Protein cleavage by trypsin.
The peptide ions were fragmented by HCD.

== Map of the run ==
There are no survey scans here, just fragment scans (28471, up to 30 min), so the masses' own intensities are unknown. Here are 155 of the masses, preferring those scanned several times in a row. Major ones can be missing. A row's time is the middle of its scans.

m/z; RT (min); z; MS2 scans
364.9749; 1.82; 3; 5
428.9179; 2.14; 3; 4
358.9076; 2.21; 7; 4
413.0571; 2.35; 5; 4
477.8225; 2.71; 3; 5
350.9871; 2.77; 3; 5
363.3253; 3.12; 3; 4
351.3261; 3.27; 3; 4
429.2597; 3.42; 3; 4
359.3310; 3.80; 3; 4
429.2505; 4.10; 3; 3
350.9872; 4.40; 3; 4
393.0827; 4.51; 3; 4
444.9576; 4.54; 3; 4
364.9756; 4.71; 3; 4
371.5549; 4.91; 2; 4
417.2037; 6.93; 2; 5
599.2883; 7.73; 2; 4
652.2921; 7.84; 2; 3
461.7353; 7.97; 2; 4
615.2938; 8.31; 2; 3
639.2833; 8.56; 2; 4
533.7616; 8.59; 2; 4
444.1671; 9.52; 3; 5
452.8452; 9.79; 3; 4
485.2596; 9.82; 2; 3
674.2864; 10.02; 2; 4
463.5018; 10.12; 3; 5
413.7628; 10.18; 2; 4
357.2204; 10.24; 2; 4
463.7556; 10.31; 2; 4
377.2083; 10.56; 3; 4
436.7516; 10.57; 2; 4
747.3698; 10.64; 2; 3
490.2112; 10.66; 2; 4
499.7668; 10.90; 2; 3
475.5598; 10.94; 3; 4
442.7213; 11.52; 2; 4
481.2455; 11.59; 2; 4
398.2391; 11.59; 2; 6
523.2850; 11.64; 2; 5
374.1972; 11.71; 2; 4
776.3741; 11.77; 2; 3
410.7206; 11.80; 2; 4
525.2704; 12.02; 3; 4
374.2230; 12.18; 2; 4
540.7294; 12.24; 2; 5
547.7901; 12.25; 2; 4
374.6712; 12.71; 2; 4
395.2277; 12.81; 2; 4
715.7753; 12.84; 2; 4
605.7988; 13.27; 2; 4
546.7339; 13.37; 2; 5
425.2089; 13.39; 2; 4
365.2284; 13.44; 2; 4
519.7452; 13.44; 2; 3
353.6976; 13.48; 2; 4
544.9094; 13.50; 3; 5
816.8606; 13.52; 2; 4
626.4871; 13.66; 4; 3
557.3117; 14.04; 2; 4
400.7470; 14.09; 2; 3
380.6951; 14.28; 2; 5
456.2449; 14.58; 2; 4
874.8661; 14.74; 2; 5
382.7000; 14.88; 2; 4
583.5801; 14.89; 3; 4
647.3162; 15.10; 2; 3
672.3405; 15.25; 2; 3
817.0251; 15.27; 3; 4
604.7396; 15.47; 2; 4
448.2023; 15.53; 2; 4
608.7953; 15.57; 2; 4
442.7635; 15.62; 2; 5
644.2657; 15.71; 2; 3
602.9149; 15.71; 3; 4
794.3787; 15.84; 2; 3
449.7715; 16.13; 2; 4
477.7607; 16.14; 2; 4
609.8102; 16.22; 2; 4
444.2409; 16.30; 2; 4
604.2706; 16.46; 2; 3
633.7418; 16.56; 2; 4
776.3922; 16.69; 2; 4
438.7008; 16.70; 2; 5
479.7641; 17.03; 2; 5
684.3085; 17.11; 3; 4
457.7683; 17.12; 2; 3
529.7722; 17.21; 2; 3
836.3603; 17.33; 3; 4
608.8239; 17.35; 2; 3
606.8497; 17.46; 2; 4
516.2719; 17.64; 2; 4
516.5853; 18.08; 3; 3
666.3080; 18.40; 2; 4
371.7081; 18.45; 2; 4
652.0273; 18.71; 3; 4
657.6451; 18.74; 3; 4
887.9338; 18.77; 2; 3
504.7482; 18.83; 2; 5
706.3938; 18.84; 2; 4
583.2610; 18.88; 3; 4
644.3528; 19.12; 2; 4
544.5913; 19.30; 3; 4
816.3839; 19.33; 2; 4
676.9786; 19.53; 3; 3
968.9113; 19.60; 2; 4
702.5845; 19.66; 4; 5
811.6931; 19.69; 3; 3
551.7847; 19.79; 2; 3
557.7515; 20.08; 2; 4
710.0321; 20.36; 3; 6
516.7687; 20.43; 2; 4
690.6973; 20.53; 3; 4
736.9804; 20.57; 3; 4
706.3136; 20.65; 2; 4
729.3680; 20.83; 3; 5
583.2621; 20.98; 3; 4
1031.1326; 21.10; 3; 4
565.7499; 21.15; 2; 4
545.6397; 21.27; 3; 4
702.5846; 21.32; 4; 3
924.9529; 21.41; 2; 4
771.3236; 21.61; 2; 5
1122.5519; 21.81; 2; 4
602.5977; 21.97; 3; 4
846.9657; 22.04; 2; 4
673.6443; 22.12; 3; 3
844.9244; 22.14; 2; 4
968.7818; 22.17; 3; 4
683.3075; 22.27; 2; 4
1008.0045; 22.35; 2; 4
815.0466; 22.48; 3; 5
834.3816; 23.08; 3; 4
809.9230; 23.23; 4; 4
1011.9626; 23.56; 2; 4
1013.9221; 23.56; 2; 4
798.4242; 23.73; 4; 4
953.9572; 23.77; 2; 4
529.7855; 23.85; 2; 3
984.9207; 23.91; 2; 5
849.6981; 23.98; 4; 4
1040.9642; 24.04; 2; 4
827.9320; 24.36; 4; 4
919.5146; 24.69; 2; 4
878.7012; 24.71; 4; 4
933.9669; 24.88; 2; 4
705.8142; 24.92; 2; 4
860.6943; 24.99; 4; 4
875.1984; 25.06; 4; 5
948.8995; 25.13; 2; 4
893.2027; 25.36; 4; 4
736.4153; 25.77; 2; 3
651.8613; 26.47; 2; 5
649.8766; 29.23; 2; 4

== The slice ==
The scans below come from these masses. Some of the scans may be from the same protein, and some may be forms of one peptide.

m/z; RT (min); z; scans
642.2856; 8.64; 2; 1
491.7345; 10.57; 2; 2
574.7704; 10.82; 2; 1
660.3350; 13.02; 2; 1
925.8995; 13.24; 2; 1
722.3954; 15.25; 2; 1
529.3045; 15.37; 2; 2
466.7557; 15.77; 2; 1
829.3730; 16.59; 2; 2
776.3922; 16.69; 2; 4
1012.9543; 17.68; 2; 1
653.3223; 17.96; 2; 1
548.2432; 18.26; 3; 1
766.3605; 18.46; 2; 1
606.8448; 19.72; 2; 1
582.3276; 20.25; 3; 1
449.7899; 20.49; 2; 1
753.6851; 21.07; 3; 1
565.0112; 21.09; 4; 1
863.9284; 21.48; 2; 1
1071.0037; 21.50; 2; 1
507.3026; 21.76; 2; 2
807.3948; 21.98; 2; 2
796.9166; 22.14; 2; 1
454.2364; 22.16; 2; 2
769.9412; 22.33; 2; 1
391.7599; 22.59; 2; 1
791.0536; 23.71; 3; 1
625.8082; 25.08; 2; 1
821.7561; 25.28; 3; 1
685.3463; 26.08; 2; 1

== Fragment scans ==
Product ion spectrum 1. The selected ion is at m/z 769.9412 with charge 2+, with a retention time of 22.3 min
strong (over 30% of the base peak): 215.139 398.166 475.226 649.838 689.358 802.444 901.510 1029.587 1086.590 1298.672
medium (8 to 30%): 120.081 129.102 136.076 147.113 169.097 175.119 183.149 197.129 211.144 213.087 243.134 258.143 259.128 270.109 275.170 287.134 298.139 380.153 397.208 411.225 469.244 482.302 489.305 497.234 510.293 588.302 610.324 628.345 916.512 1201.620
Match: LPAEVLDAAAVTIQK
P(correct): 0.99
Other contenders: none close
Matched peaks:
y1	147.113
y2	275.170
y4	489.305
y9	916.512
y10	1029.587
b2	211.144
b4	411.225
b5	510.293
y1-18	129.102
y2-17	258.143
a2	183.149

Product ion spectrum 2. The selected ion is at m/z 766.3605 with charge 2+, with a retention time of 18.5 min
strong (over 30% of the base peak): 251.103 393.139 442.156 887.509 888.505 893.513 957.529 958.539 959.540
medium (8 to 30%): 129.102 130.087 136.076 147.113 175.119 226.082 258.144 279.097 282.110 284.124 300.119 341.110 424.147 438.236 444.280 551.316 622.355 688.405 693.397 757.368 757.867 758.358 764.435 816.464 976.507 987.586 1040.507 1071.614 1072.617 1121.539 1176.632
Match: DYNVM[Oxidation]EAAALYQK
P(correct): 0.99
Other contenders: none close
Matched peaks:
y1	147.113
y3	438.236
y4	551.316
y5	622.355
y6	693.397
y7	764.435
y9	1040.507
b2	279.097
b3	393.139
y1-18	129.102
y1-17	130.087
y2-17	258.144
y9-64	976.507
a2	251.103
parent-18^2+	757.368
imm Y	136.076
parent-18^2+ isotope	757.867

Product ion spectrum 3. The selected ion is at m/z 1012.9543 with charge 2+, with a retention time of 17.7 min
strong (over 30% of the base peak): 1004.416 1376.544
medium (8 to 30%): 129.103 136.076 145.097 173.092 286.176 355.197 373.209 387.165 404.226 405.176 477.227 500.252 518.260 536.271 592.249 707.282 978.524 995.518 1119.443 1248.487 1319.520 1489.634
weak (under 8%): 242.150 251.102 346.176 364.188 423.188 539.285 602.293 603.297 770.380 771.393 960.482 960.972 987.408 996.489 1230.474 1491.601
Match: TAISYLGAEDPAEDDNSEK
P(correct): 0.99
Other contenders: none close
Matched peaks:
y4	477.227
y6	707.282
y9	1004.416
y10	1119.443
y11	1248.487
y12	1319.520
y13	1376.544
y14	1489.634
b2	173.092
b3	286.176
b4	373.209
b5	536.271
y1-18	129.103
y11-18	1230.474
b4-18	355.197
b5-18	518.260
a2	145.097
internal-LGA	242.150
internal-SY	251.102
internal-ISY-18	346.176
internal-ISY	364.188
imm Y	136.076

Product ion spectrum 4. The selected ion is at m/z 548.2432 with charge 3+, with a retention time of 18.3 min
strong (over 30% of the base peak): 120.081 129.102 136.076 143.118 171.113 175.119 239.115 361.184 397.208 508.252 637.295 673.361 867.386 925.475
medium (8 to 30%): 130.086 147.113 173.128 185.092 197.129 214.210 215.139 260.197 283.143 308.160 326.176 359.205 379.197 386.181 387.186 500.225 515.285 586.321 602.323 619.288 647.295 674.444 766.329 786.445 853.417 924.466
Match: THFNFETEEFGER
P(correct): 0.99
Other contenders: none close
Matched peaks:
y1	175.119
y3	361.184
y4	508.252
y5	637.295
y7	867.386
b2	239.115
b3	386.181
b4	500.225
b5	647.295
y5-18	619.288
imm F	120.081

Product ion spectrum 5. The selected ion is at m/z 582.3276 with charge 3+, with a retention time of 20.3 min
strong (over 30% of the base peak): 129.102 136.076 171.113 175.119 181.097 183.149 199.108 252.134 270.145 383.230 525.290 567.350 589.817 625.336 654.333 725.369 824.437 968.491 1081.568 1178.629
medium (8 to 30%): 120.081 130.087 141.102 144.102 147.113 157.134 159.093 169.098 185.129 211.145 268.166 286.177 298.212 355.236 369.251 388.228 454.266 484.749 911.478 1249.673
Match: PTALLAPLGSVAEHNVR
P(correct): 0.99
Other contenders: none close
Matched peaks:
y1	175.119
y3	388.228
y4	525.290
y5	654.333
y6	725.369
y7	824.437
y8	911.478
y9	968.491
y9^2+	484.749
y10	1081.568
y11	1178.629
y11^2+	589.817
y12	1249.673
y12^2+	625.336
b2	199.108
b3	270.145
b4	383.230
b6	567.350
b2-18	181.097
b3-18	252.134
a2	171.113
a4	355.236
internal-AP-28	141.102
internal-AL-28	157.134
internal-AP	169.098
internal-PL-28	183.149
internal-AL	185.129
internal-PL	211.145
internal-PLG	268.166
internal-TAL	286.177
internal-ALL	298.212
internal-ALLA	369.251
internal-PLGSV	454.266

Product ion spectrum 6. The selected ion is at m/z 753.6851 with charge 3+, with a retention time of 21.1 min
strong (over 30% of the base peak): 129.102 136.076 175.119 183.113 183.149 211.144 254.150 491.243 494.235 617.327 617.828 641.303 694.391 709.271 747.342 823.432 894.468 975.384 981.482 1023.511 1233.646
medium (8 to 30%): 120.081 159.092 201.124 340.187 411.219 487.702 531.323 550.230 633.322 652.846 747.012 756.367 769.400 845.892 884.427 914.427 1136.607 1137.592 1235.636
Match: QATEHFYDLGNPDKFFGDR with an M+2 precursor
P(correct): 0.95
Other contenders: none close
Matched peaks:
y1	175.119
y4	494.235
y5	641.303
y6	769.400
y7	884.427
y8	981.482
y8^2+	491.243
y11^2+	633.322
y14^2+	845.892
y15^2+	914.427
b5-17	550.230
b8-17	975.384
b8-18^2+	487.702
parent-18^3+	747.012
parent-17^3+	747.342
imm F	120.081
imm Y	136.076

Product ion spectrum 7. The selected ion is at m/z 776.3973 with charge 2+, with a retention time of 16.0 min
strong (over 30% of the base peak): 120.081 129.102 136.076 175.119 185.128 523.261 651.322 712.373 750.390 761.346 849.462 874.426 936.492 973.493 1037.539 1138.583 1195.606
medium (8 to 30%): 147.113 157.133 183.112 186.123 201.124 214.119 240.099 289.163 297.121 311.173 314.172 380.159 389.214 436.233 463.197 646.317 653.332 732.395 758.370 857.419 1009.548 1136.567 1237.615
Match: LAETYVLDEQNQK with an M+1 precursor
P(correct): 0.90
Other contenders: none close
Matched peaks:
y1	147.113
y3	389.214
y5	646.317
y6	761.346
y7	874.426
y8	973.493
y9	1136.567
y10	1237.615
b2	185.128
b3	314.172
y1-18	129.102
a2	157.133
imm Y	136.076

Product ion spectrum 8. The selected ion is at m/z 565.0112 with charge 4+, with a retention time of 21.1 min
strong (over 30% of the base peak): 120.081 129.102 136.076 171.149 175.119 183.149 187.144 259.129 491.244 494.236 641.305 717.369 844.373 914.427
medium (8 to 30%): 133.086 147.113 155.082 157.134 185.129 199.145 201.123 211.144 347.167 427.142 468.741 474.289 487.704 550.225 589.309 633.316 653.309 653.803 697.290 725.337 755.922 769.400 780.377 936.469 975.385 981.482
Match: QATEHFYDLGNPDKFFGDR
P(correct): 0.90
Other contenders: none close
Matched peaks:
y1	175.119
y3	347.167
y4	494.236
y5	641.305
y6	769.400
y8	981.482
y8^2+	491.244
y11^2+	633.316
y15^2+	914.427
b5-17	550.225
b6-17	697.290
b8-17	975.385
b8-18^2+	487.704
imm F	120.081
imm Y	136.076

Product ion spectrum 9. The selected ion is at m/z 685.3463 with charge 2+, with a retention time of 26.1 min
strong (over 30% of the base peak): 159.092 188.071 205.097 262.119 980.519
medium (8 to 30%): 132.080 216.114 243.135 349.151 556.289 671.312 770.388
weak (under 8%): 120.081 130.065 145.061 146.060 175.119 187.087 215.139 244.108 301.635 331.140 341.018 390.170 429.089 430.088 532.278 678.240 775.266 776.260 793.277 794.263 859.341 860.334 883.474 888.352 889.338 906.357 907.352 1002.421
Match: LEM[Oxidation]PLVDFFSR
P(correct): 0.99
Other contenders: none close
Matched peaks:
y1	175.119
y4	556.289
y5	671.312
y6	770.388
y7	883.474
y8	980.519
b2	243.135
b3	390.170
a2	215.139
imm F	120.081

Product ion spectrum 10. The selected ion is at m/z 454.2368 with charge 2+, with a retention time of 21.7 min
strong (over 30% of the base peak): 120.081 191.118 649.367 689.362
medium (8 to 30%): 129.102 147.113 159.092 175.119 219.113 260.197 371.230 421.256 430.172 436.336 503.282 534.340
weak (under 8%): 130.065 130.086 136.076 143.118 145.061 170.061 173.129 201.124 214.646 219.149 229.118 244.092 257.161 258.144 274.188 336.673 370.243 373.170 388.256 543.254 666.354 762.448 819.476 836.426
Match: AFWDQLK
P(correct): 0.99
Other contenders: none close
Matched peaks:
y1	147.113
y2	260.197
y3	388.256
y4	503.282
y5	689.362
y6	836.426
b2	219.113
y1-18	129.102
y1-17	130.086
y3-18	370.243
y3-17	371.230
y5-17^2+	336.673
a2	191.118
internal-DQ	244.092
internal-WDQ	430.172
internal-WDQL	543.254
imm F	120.081
imm W	159.092

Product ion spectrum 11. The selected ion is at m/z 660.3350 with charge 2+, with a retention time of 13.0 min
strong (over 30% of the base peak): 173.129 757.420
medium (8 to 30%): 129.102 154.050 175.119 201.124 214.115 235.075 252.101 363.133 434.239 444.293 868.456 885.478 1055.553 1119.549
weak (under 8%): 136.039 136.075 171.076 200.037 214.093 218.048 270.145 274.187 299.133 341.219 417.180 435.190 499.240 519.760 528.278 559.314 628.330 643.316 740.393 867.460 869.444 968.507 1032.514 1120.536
Match: TVSM[Oxidation]QPTDGLVR
P(correct): 0.99
Other contenders: none close
Matched peaks:
y1	175.119
y2	274.187
y4	444.293
y7	757.420
y8	885.478
y9	1032.514
y10	1119.549
b2	201.124
b4	435.190
y7-17	740.393
y8-17	868.456
y8-18^2+	434.239
y10-64	1055.553
b3-18	270.145
b4-18	417.180
a2	173.129
internal-SM[Oxidation]	235.075
internal-SM[Oxidation]Q	363.133

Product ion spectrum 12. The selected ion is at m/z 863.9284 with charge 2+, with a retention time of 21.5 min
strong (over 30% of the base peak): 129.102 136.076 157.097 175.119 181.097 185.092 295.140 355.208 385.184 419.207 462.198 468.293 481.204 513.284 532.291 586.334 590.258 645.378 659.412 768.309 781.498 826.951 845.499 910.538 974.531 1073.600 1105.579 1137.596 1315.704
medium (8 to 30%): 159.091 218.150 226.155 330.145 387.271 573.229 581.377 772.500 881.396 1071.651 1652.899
Match: SPYNQYESIILPM[Oxidation]R
P(correct): 0.99
Other contenders: none close
Matched peaks:
y1	175.119
y3	419.207
y4	532.291
y5	645.378
y7	845.499
y8	974.531
y9	1137.596
b2	185.092
b4	462.198
b5	590.258
y3-64	355.208
y4-64	468.293
y5-64	581.377
y7-64	781.498
y8-64	910.538
y9-64	1073.600
y11-64	1315.704
b3-18	330.145
b5-17	573.229
a2	157.097
imm Y	136.076

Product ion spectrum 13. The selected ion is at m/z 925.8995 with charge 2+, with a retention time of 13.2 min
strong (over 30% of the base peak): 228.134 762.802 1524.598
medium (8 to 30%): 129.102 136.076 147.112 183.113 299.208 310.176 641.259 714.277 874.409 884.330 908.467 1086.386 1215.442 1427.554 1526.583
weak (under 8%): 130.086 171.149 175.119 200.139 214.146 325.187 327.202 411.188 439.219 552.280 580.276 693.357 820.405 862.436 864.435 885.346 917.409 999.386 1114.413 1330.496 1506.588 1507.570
Match: AGVVPPTDDDQDSDEYK
P(correct): 0.99
Other contenders: none close
Matched peaks:
y1	147.112
y2	310.176
y3	439.219
y8	999.386
y9	1114.413
y11	1330.496
y12	1427.554
y12^2+	714.277
y13	1524.598
y13^2+	762.802
b3	228.134
b4	327.202
y1-18	129.102
y1-17	130.086
y13-18	1506.588
y13-17	1507.570
a3	200.139
a4	299.208
internal-PPTD	411.188
imm Y	136.076

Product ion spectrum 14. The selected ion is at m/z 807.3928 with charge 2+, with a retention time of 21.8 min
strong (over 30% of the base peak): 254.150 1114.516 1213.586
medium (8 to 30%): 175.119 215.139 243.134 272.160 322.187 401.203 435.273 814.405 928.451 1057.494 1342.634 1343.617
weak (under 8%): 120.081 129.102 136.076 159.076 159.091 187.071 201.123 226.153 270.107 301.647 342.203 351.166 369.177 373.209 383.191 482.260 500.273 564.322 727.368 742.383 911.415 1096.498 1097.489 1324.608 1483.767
Match: GTLEVGENSYEIFR
P(correct): 0.99
Other contenders: none close
Matched peaks:
y1	175.119
y2	322.187
y3	435.273
y4	564.322
y5	727.368
y6	814.405
y7	928.451
y8	1057.494
y9	1114.516
y10	1213.586
y11	1342.634
b2	159.076
b3	272.160
b4	401.203
b5	500.273
y7-17	911.415
y9-18	1096.498
y9-17	1097.489
y11-18	1324.608
b3-18	254.150
b4-18	383.191
b5-18	482.260
a4	373.209
internal-GE	187.071
internal-TL	215.139
internal-LE	243.134
internal-LEV	342.203
imm F	120.081
imm Y	136.076

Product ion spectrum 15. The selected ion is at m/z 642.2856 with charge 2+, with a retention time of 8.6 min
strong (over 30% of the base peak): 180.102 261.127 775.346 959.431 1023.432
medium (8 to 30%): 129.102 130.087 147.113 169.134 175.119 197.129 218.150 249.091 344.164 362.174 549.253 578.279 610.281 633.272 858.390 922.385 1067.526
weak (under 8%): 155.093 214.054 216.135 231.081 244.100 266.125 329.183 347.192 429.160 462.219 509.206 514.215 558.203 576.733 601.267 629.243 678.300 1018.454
Match: LM[Oxidation]TM[Oxidation]PESDEAK
P(correct): 0.90
Other contenders: none close
Matched peaks:
y1	147.113
y2	218.150
y3	347.192
y4	462.219
y5	549.253
y6	678.300
y7	775.346
y8	922.385
y9	1023.432
b2	261.127
b3	362.174
b4	509.206
y1-18	129.102
y1-17	130.087
y3-18	329.183
y5-18^2+	266.125
y9-64	959.431
y10-18^2+	576.733
b2-64	197.129
b3-18	344.164
parent-64^2+	610.281
parent-18^2+	633.272
internal-M[Oxidation]T-18	231.081
internal-M[Oxidation]T	249.091
internal-PESD	429.160
internal-PESDE	558.203
internal-PESDEA	629.243

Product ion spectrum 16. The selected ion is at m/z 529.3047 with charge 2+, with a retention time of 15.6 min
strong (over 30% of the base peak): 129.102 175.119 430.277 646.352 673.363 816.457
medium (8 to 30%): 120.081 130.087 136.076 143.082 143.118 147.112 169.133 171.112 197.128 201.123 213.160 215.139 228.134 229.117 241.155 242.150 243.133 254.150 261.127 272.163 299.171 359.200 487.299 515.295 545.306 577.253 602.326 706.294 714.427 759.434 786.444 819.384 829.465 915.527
Match: AAVGLTDGVVR
P(correct): 0.99
Other contenders: none close
Matched peaks:
y1	175.119
y4	430.277
y5	545.306
y6	646.352
y7	759.434
y8	816.457
y9	915.527
b2	143.082
b3	242.150
b4	299.171
internal-AV-28	143.118
internal-AV	171.112
internal-LT-18	197.128
internal-LT	215.139
internal-AVG	228.134

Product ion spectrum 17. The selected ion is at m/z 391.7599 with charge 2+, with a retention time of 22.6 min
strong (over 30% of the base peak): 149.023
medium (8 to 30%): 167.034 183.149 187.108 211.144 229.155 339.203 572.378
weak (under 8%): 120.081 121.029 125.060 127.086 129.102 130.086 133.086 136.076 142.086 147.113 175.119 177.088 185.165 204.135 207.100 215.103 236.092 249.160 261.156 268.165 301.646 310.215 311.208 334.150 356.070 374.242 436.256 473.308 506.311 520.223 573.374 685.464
Match: PLVVLGGK
P(correct): 0.99
Other contenders: none close
Matched peaks:
y1	147.113
y2	204.135
y3	261.156
y4	374.242
y5	473.308
y6	572.378
y7	685.464
b2	211.144
b3	310.215
y1-18	129.102
y1-17	130.086
y2-17	187.108
a2	183.149

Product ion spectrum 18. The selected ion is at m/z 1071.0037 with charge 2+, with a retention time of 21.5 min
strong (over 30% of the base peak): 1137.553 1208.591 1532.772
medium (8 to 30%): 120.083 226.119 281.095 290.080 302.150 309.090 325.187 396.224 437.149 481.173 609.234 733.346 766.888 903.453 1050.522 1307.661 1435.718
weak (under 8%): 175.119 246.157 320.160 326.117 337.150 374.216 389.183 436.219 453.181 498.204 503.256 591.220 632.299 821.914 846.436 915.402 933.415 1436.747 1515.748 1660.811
Match: ATFC[+58.0055]QPQVASFGLTEEQAR
P(correct): 0.90
Other contenders: none close
Matched peaks:
y1	175.119
y2	246.157
y3	374.216
y4	503.256
y5	632.299
y6	733.346
y7	846.436
y8	903.453
y9	1050.522
y10	1137.553
y11	1208.591
y12	1307.661
y13	1435.718
y14	1532.772
y14^2+	766.888
b3	320.160
b4	481.173
b5	609.234
b8	933.415
y14-17	1515.748
y15-18^2+	821.914
b3-18	302.150
b5-18	591.220
b8-18	915.402
a4	453.181
internal-QP	226.119
internal-FC[+58.0055]-28	281.095
internal-C[+58.0055]Q	290.080
internal-FC[+58.0055]	309.090
internal-PQV	325.187
internal-PQVA	396.224
internal-FC[+58.0055]Q	437.149
imm F	120.083

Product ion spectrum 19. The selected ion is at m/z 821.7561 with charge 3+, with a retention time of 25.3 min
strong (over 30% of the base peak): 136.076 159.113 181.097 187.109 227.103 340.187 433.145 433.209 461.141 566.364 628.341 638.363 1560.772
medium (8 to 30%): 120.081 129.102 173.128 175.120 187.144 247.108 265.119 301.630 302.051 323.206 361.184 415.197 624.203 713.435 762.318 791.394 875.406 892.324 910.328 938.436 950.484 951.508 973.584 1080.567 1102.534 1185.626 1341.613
Match: SVYTLPELPYDYAALEPHISGK
P(correct): 0.90
Other contenders: none close
Matched peaks:
y6	638.363
y11	1185.626
y14	1560.772
y17^2+	950.484
b2	187.109
y1-18	129.102
b4-18	433.209
a2	159.113
internal-LPE	340.187
imm Y	136.076

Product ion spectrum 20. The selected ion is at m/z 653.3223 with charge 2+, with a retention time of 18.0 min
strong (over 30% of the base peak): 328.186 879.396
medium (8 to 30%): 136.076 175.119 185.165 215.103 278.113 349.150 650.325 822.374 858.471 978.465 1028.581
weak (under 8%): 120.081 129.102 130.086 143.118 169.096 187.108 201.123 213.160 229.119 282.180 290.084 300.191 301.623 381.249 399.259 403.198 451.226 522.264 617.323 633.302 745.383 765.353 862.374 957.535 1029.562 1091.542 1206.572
Match: VDLVGGDQAFER
P(correct): 0.99
Other contenders: none close
Matched peaks:
y1	175.119
y3	451.226
y4	522.264
y5	650.325
y6	765.353
y7	822.374
y8	879.396
y9	978.465
y10	1091.542
y11	1206.572
b2	215.103
b3	328.186
y5-17	633.302
y8-17	862.374
a2	187.108
a3	300.191
internal-LV-28	185.165
internal-DL-28	201.123
internal-LV	213.160
internal-DL	229.119
imm F	120.081

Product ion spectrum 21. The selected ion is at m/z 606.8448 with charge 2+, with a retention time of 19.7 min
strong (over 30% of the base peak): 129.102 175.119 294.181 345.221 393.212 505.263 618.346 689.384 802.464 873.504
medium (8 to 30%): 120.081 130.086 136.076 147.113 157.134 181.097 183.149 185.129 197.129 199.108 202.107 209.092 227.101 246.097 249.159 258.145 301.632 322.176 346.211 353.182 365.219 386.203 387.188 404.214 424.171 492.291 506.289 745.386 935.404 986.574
Match: EPIALALTQEK
P(correct): 0.99
Other contenders: none close
Matched peaks:
y1	147.113
y3	404.214
y4	505.263
y5	618.346
y6	689.384
y7	802.464
y8	873.504
y9	986.574
b2	227.101
y1-18	129.102
y1-17	130.086
y2-18	258.145
y3-18	386.203
y3-17	387.188
b2-18	209.092
b3-18	322.176
b4-18	393.212
b5-18	506.289
a2	199.108
internal-IA-28	157.134
internal-IA	185.129

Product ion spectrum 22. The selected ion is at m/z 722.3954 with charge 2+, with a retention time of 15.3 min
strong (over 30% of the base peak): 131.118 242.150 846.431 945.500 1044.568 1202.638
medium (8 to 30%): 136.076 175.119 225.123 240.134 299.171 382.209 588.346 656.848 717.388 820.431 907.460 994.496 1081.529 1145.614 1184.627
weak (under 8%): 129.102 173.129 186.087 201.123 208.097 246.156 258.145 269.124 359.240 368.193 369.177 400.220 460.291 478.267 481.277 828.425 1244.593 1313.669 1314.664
Match: LQGTVVEEQTLAR
P(correct): 0.99
Other contenders: none close
Matched peaks:
y1	175.119
y2	246.156
y3	359.240
y4	460.291
y5	588.346
y6	717.388
y7	846.431
y8	945.500
y9	1044.568
y10	1145.614
y11	1202.638
b2	242.150
b3	299.171
b4	400.220
y7-18	828.425
y11-18	1184.627
y12-17	1313.669
y12-18^2+	656.848
b2-17	225.123
b4-18	382.209
b5-18	481.277
internal-TV-28	173.129
internal-QG	186.087
internal-TV	201.123
internal-GTV-18	240.134
internal-GTV	258.145
y12-17 isotope	1314.664

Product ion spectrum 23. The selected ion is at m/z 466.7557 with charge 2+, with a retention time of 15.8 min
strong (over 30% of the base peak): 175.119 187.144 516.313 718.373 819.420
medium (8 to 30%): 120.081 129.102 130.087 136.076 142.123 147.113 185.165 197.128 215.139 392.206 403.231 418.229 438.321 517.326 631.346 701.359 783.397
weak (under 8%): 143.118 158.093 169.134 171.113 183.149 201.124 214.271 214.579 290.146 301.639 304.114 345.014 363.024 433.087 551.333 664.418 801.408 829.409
Match: ITSDLLDR
P(correct): 0.99
Other contenders: none close
Matched peaks:
y1	175.119
y2	290.146
y3	403.231
y4	516.313
y5	631.346
y6	718.373
y7	819.420
b2	215.139
y1-17	158.093
y7-18	801.408
b2-18	197.128
a2	187.144
internal-TSD	304.114

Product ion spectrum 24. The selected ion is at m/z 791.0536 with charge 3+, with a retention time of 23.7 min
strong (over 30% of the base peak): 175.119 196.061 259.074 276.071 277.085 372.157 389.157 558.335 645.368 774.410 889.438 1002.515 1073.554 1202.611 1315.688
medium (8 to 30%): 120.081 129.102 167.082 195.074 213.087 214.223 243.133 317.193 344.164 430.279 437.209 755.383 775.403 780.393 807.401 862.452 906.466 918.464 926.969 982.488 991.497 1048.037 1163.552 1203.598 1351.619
Match: EM[Oxidation]LEETLGHLEALDESGALAAR
P(correct): 0.99
Other contenders: none close
Matched peaks:
y1	175.119
y3	317.193
y4	430.279
y6	558.335
y7	645.368
y8	774.410
y9	889.438
y10	1002.515
y11	1073.554
y12	1202.611
y13	1315.688
y15^2+	755.383
y17^2+	862.452
y18^2+	926.969
y19^2+	991.497
y20^2+	1048.037
b2	277.085
y18-17^2+	918.464
y19-18^2+	982.488
b2-64	213.087
b2-18	259.074
b3-18	372.157
b12-18	1351.619
internal-LE	243.133

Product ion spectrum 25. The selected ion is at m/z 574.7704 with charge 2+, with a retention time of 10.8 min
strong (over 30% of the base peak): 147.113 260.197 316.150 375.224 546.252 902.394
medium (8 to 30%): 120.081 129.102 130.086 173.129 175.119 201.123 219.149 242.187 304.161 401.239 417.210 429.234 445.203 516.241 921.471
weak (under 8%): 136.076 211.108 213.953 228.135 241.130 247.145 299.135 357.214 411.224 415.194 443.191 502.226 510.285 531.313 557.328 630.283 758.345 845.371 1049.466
Match: VFGSQNPDER
P(correct): 0.99
Other contenders: none close
Matched peaks:
y1	175.119
y4	516.241
y5	630.283
y6	758.345
y8	902.394
y9	1049.466
b2	247.145
b3	304.161
b8	845.371
y8-17^2+	443.191
b5-17	502.226
a2	219.149
imm F	120.081

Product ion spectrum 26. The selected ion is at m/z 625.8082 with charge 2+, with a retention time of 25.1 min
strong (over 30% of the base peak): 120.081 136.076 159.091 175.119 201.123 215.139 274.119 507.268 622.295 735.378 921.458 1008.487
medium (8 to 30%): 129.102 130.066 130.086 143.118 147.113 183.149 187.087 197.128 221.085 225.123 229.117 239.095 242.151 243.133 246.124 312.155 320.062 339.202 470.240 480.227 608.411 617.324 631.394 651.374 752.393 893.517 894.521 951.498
Match: ELSWLDFNAR
P(correct): 0.90
Other contenders: none close
Matched peaks:
y1	175.119
y4	507.268
y5	622.295
y6	735.378
y7	921.458
y8	1008.487
b2	243.133
b2-18	225.123
b3-18	312.155
a2	215.139
internal-LS	201.123
internal-LD	229.117
internal-SW-28	246.124
internal-SW	274.119
imm F	120.081
imm W	159.091

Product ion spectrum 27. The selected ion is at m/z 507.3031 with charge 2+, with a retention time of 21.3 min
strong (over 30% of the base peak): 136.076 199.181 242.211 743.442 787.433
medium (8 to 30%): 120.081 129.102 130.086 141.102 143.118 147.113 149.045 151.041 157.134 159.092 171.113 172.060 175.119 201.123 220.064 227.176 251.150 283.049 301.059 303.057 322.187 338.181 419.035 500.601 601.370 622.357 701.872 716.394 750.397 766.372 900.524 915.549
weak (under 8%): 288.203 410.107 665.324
Match: LLADIEALR
P(correct): 0.99
Other contenders: none close
Matched peaks:
y1	175.119
y2	288.203
y5	601.370
y6	716.394
y7	787.433
y8	900.524
b2	227.176
a2	199.181

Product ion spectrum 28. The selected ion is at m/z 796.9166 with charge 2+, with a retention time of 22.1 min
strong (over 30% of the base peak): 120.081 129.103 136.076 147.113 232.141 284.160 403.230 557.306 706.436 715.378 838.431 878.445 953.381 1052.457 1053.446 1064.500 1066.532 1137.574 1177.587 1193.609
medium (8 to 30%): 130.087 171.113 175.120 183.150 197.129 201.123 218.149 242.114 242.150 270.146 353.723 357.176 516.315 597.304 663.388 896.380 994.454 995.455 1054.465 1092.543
Match: LGADVADLGFVETSAK
P(correct): 0.99
Other contenders: none close
Matched peaks:
y1	147.113
y2	218.149
y8	838.431
y10	1066.532
y11	1137.574
b2	171.113
b3	242.150
b4	357.176
y1-18	129.103
y1-17	130.087
y2-17	201.123
imm F	120.081

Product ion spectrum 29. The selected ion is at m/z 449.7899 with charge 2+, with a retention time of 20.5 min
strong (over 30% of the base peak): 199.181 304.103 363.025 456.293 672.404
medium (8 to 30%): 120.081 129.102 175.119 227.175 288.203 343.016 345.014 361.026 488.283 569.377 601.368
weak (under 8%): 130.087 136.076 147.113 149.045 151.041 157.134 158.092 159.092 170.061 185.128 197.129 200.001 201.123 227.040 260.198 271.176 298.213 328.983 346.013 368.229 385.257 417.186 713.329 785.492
Match: LIALAEIR
P(correct): 0.95
Other contenders: none close
Matched peaks:
y1	175.119
y2	288.203
y4	488.283
y5	601.368
y6	672.404
y7	785.492
b2	227.175
b3	298.213
y1-17	158.092
y2-17	271.176
a2	199.181
internal-IA-28	157.134
internal-IA	185.128

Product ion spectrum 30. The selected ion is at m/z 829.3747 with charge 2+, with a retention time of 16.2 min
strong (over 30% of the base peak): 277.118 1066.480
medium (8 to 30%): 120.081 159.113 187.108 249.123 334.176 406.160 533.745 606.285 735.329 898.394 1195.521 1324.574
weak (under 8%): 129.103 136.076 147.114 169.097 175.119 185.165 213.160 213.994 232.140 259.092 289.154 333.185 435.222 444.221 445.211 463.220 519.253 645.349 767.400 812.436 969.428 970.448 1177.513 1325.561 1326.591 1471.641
Match: no confident match

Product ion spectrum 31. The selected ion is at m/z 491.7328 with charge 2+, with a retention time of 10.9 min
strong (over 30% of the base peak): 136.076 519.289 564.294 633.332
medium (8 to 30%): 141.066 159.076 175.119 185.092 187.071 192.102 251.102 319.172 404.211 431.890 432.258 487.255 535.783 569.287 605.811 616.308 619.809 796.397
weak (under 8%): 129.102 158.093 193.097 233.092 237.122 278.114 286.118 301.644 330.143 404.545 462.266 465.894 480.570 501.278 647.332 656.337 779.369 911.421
Match: ADYNSLGSR
P(correct): 0.99
Other contenders: none close
Matched peaks:
y1	175.119
y3	319.172
y4	432.258
y5	519.289
y6	633.332
y7	796.397
y8	911.421
b2	187.071
y1-17	158.093
y5-18	501.278
y6-17	616.308
y7-17	779.369
a2	159.076
internal-YN	278.114
imm Y	136.076

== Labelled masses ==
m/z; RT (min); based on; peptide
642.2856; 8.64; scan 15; LM[Oxidation]TM[Oxidation]PESDEAK
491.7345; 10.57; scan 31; ADYNSLGSR
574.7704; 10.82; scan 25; VFGSQNPDER
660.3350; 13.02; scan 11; TVSM[Oxidation]QPTDGLVR
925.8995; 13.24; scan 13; AGVVPPTDDDQDSDEYK
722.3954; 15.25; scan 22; LQGTVVEEQTLAR
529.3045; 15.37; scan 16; AAVGLTDGVVR
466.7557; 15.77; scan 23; ITSDLLDR
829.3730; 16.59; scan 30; unassigned
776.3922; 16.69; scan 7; LAETYVLDEQNQK with an M+1 precursor
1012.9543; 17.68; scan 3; TAISYLGAEDPAEDDNSEK
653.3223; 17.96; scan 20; VDLVGGDQAFER
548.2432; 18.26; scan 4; THFNFETEEFGER
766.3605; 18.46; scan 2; DYNVM[Oxidation]EAAALYQK
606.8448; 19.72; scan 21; EPIALALTQEK
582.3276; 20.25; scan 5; PTALLAPLGSVAEHNVR
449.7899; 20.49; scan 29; LIALAEIR
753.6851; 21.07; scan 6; QATEHFYDLGNPDKFFGDR with an M+2 precursor
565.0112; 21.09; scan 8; QATEHFYDLGNPDKFFGDR
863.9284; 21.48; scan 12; SPYNQYESIILPM[Oxidation]R
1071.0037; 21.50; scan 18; ATFC[+58.0055]QPQVASFGLTEEQAR
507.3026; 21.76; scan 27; LLADIEALR
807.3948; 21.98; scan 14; GTLEVGENSYEIFR
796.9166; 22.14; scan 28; LGADVADLGFVETSAK
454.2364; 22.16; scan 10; AFWDQLK
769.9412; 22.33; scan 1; LPAEVLDAAAVTIQK
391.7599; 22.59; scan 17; PLVVLGGK
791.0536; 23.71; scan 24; EM[Oxidation]LEETLGHLEALDESGALAAR
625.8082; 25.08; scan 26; ELSWLDFNAR
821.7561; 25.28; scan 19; SVYTLPELPYDYAALEPHISGK
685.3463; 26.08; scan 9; LEM[Oxidation]PLVDFFSR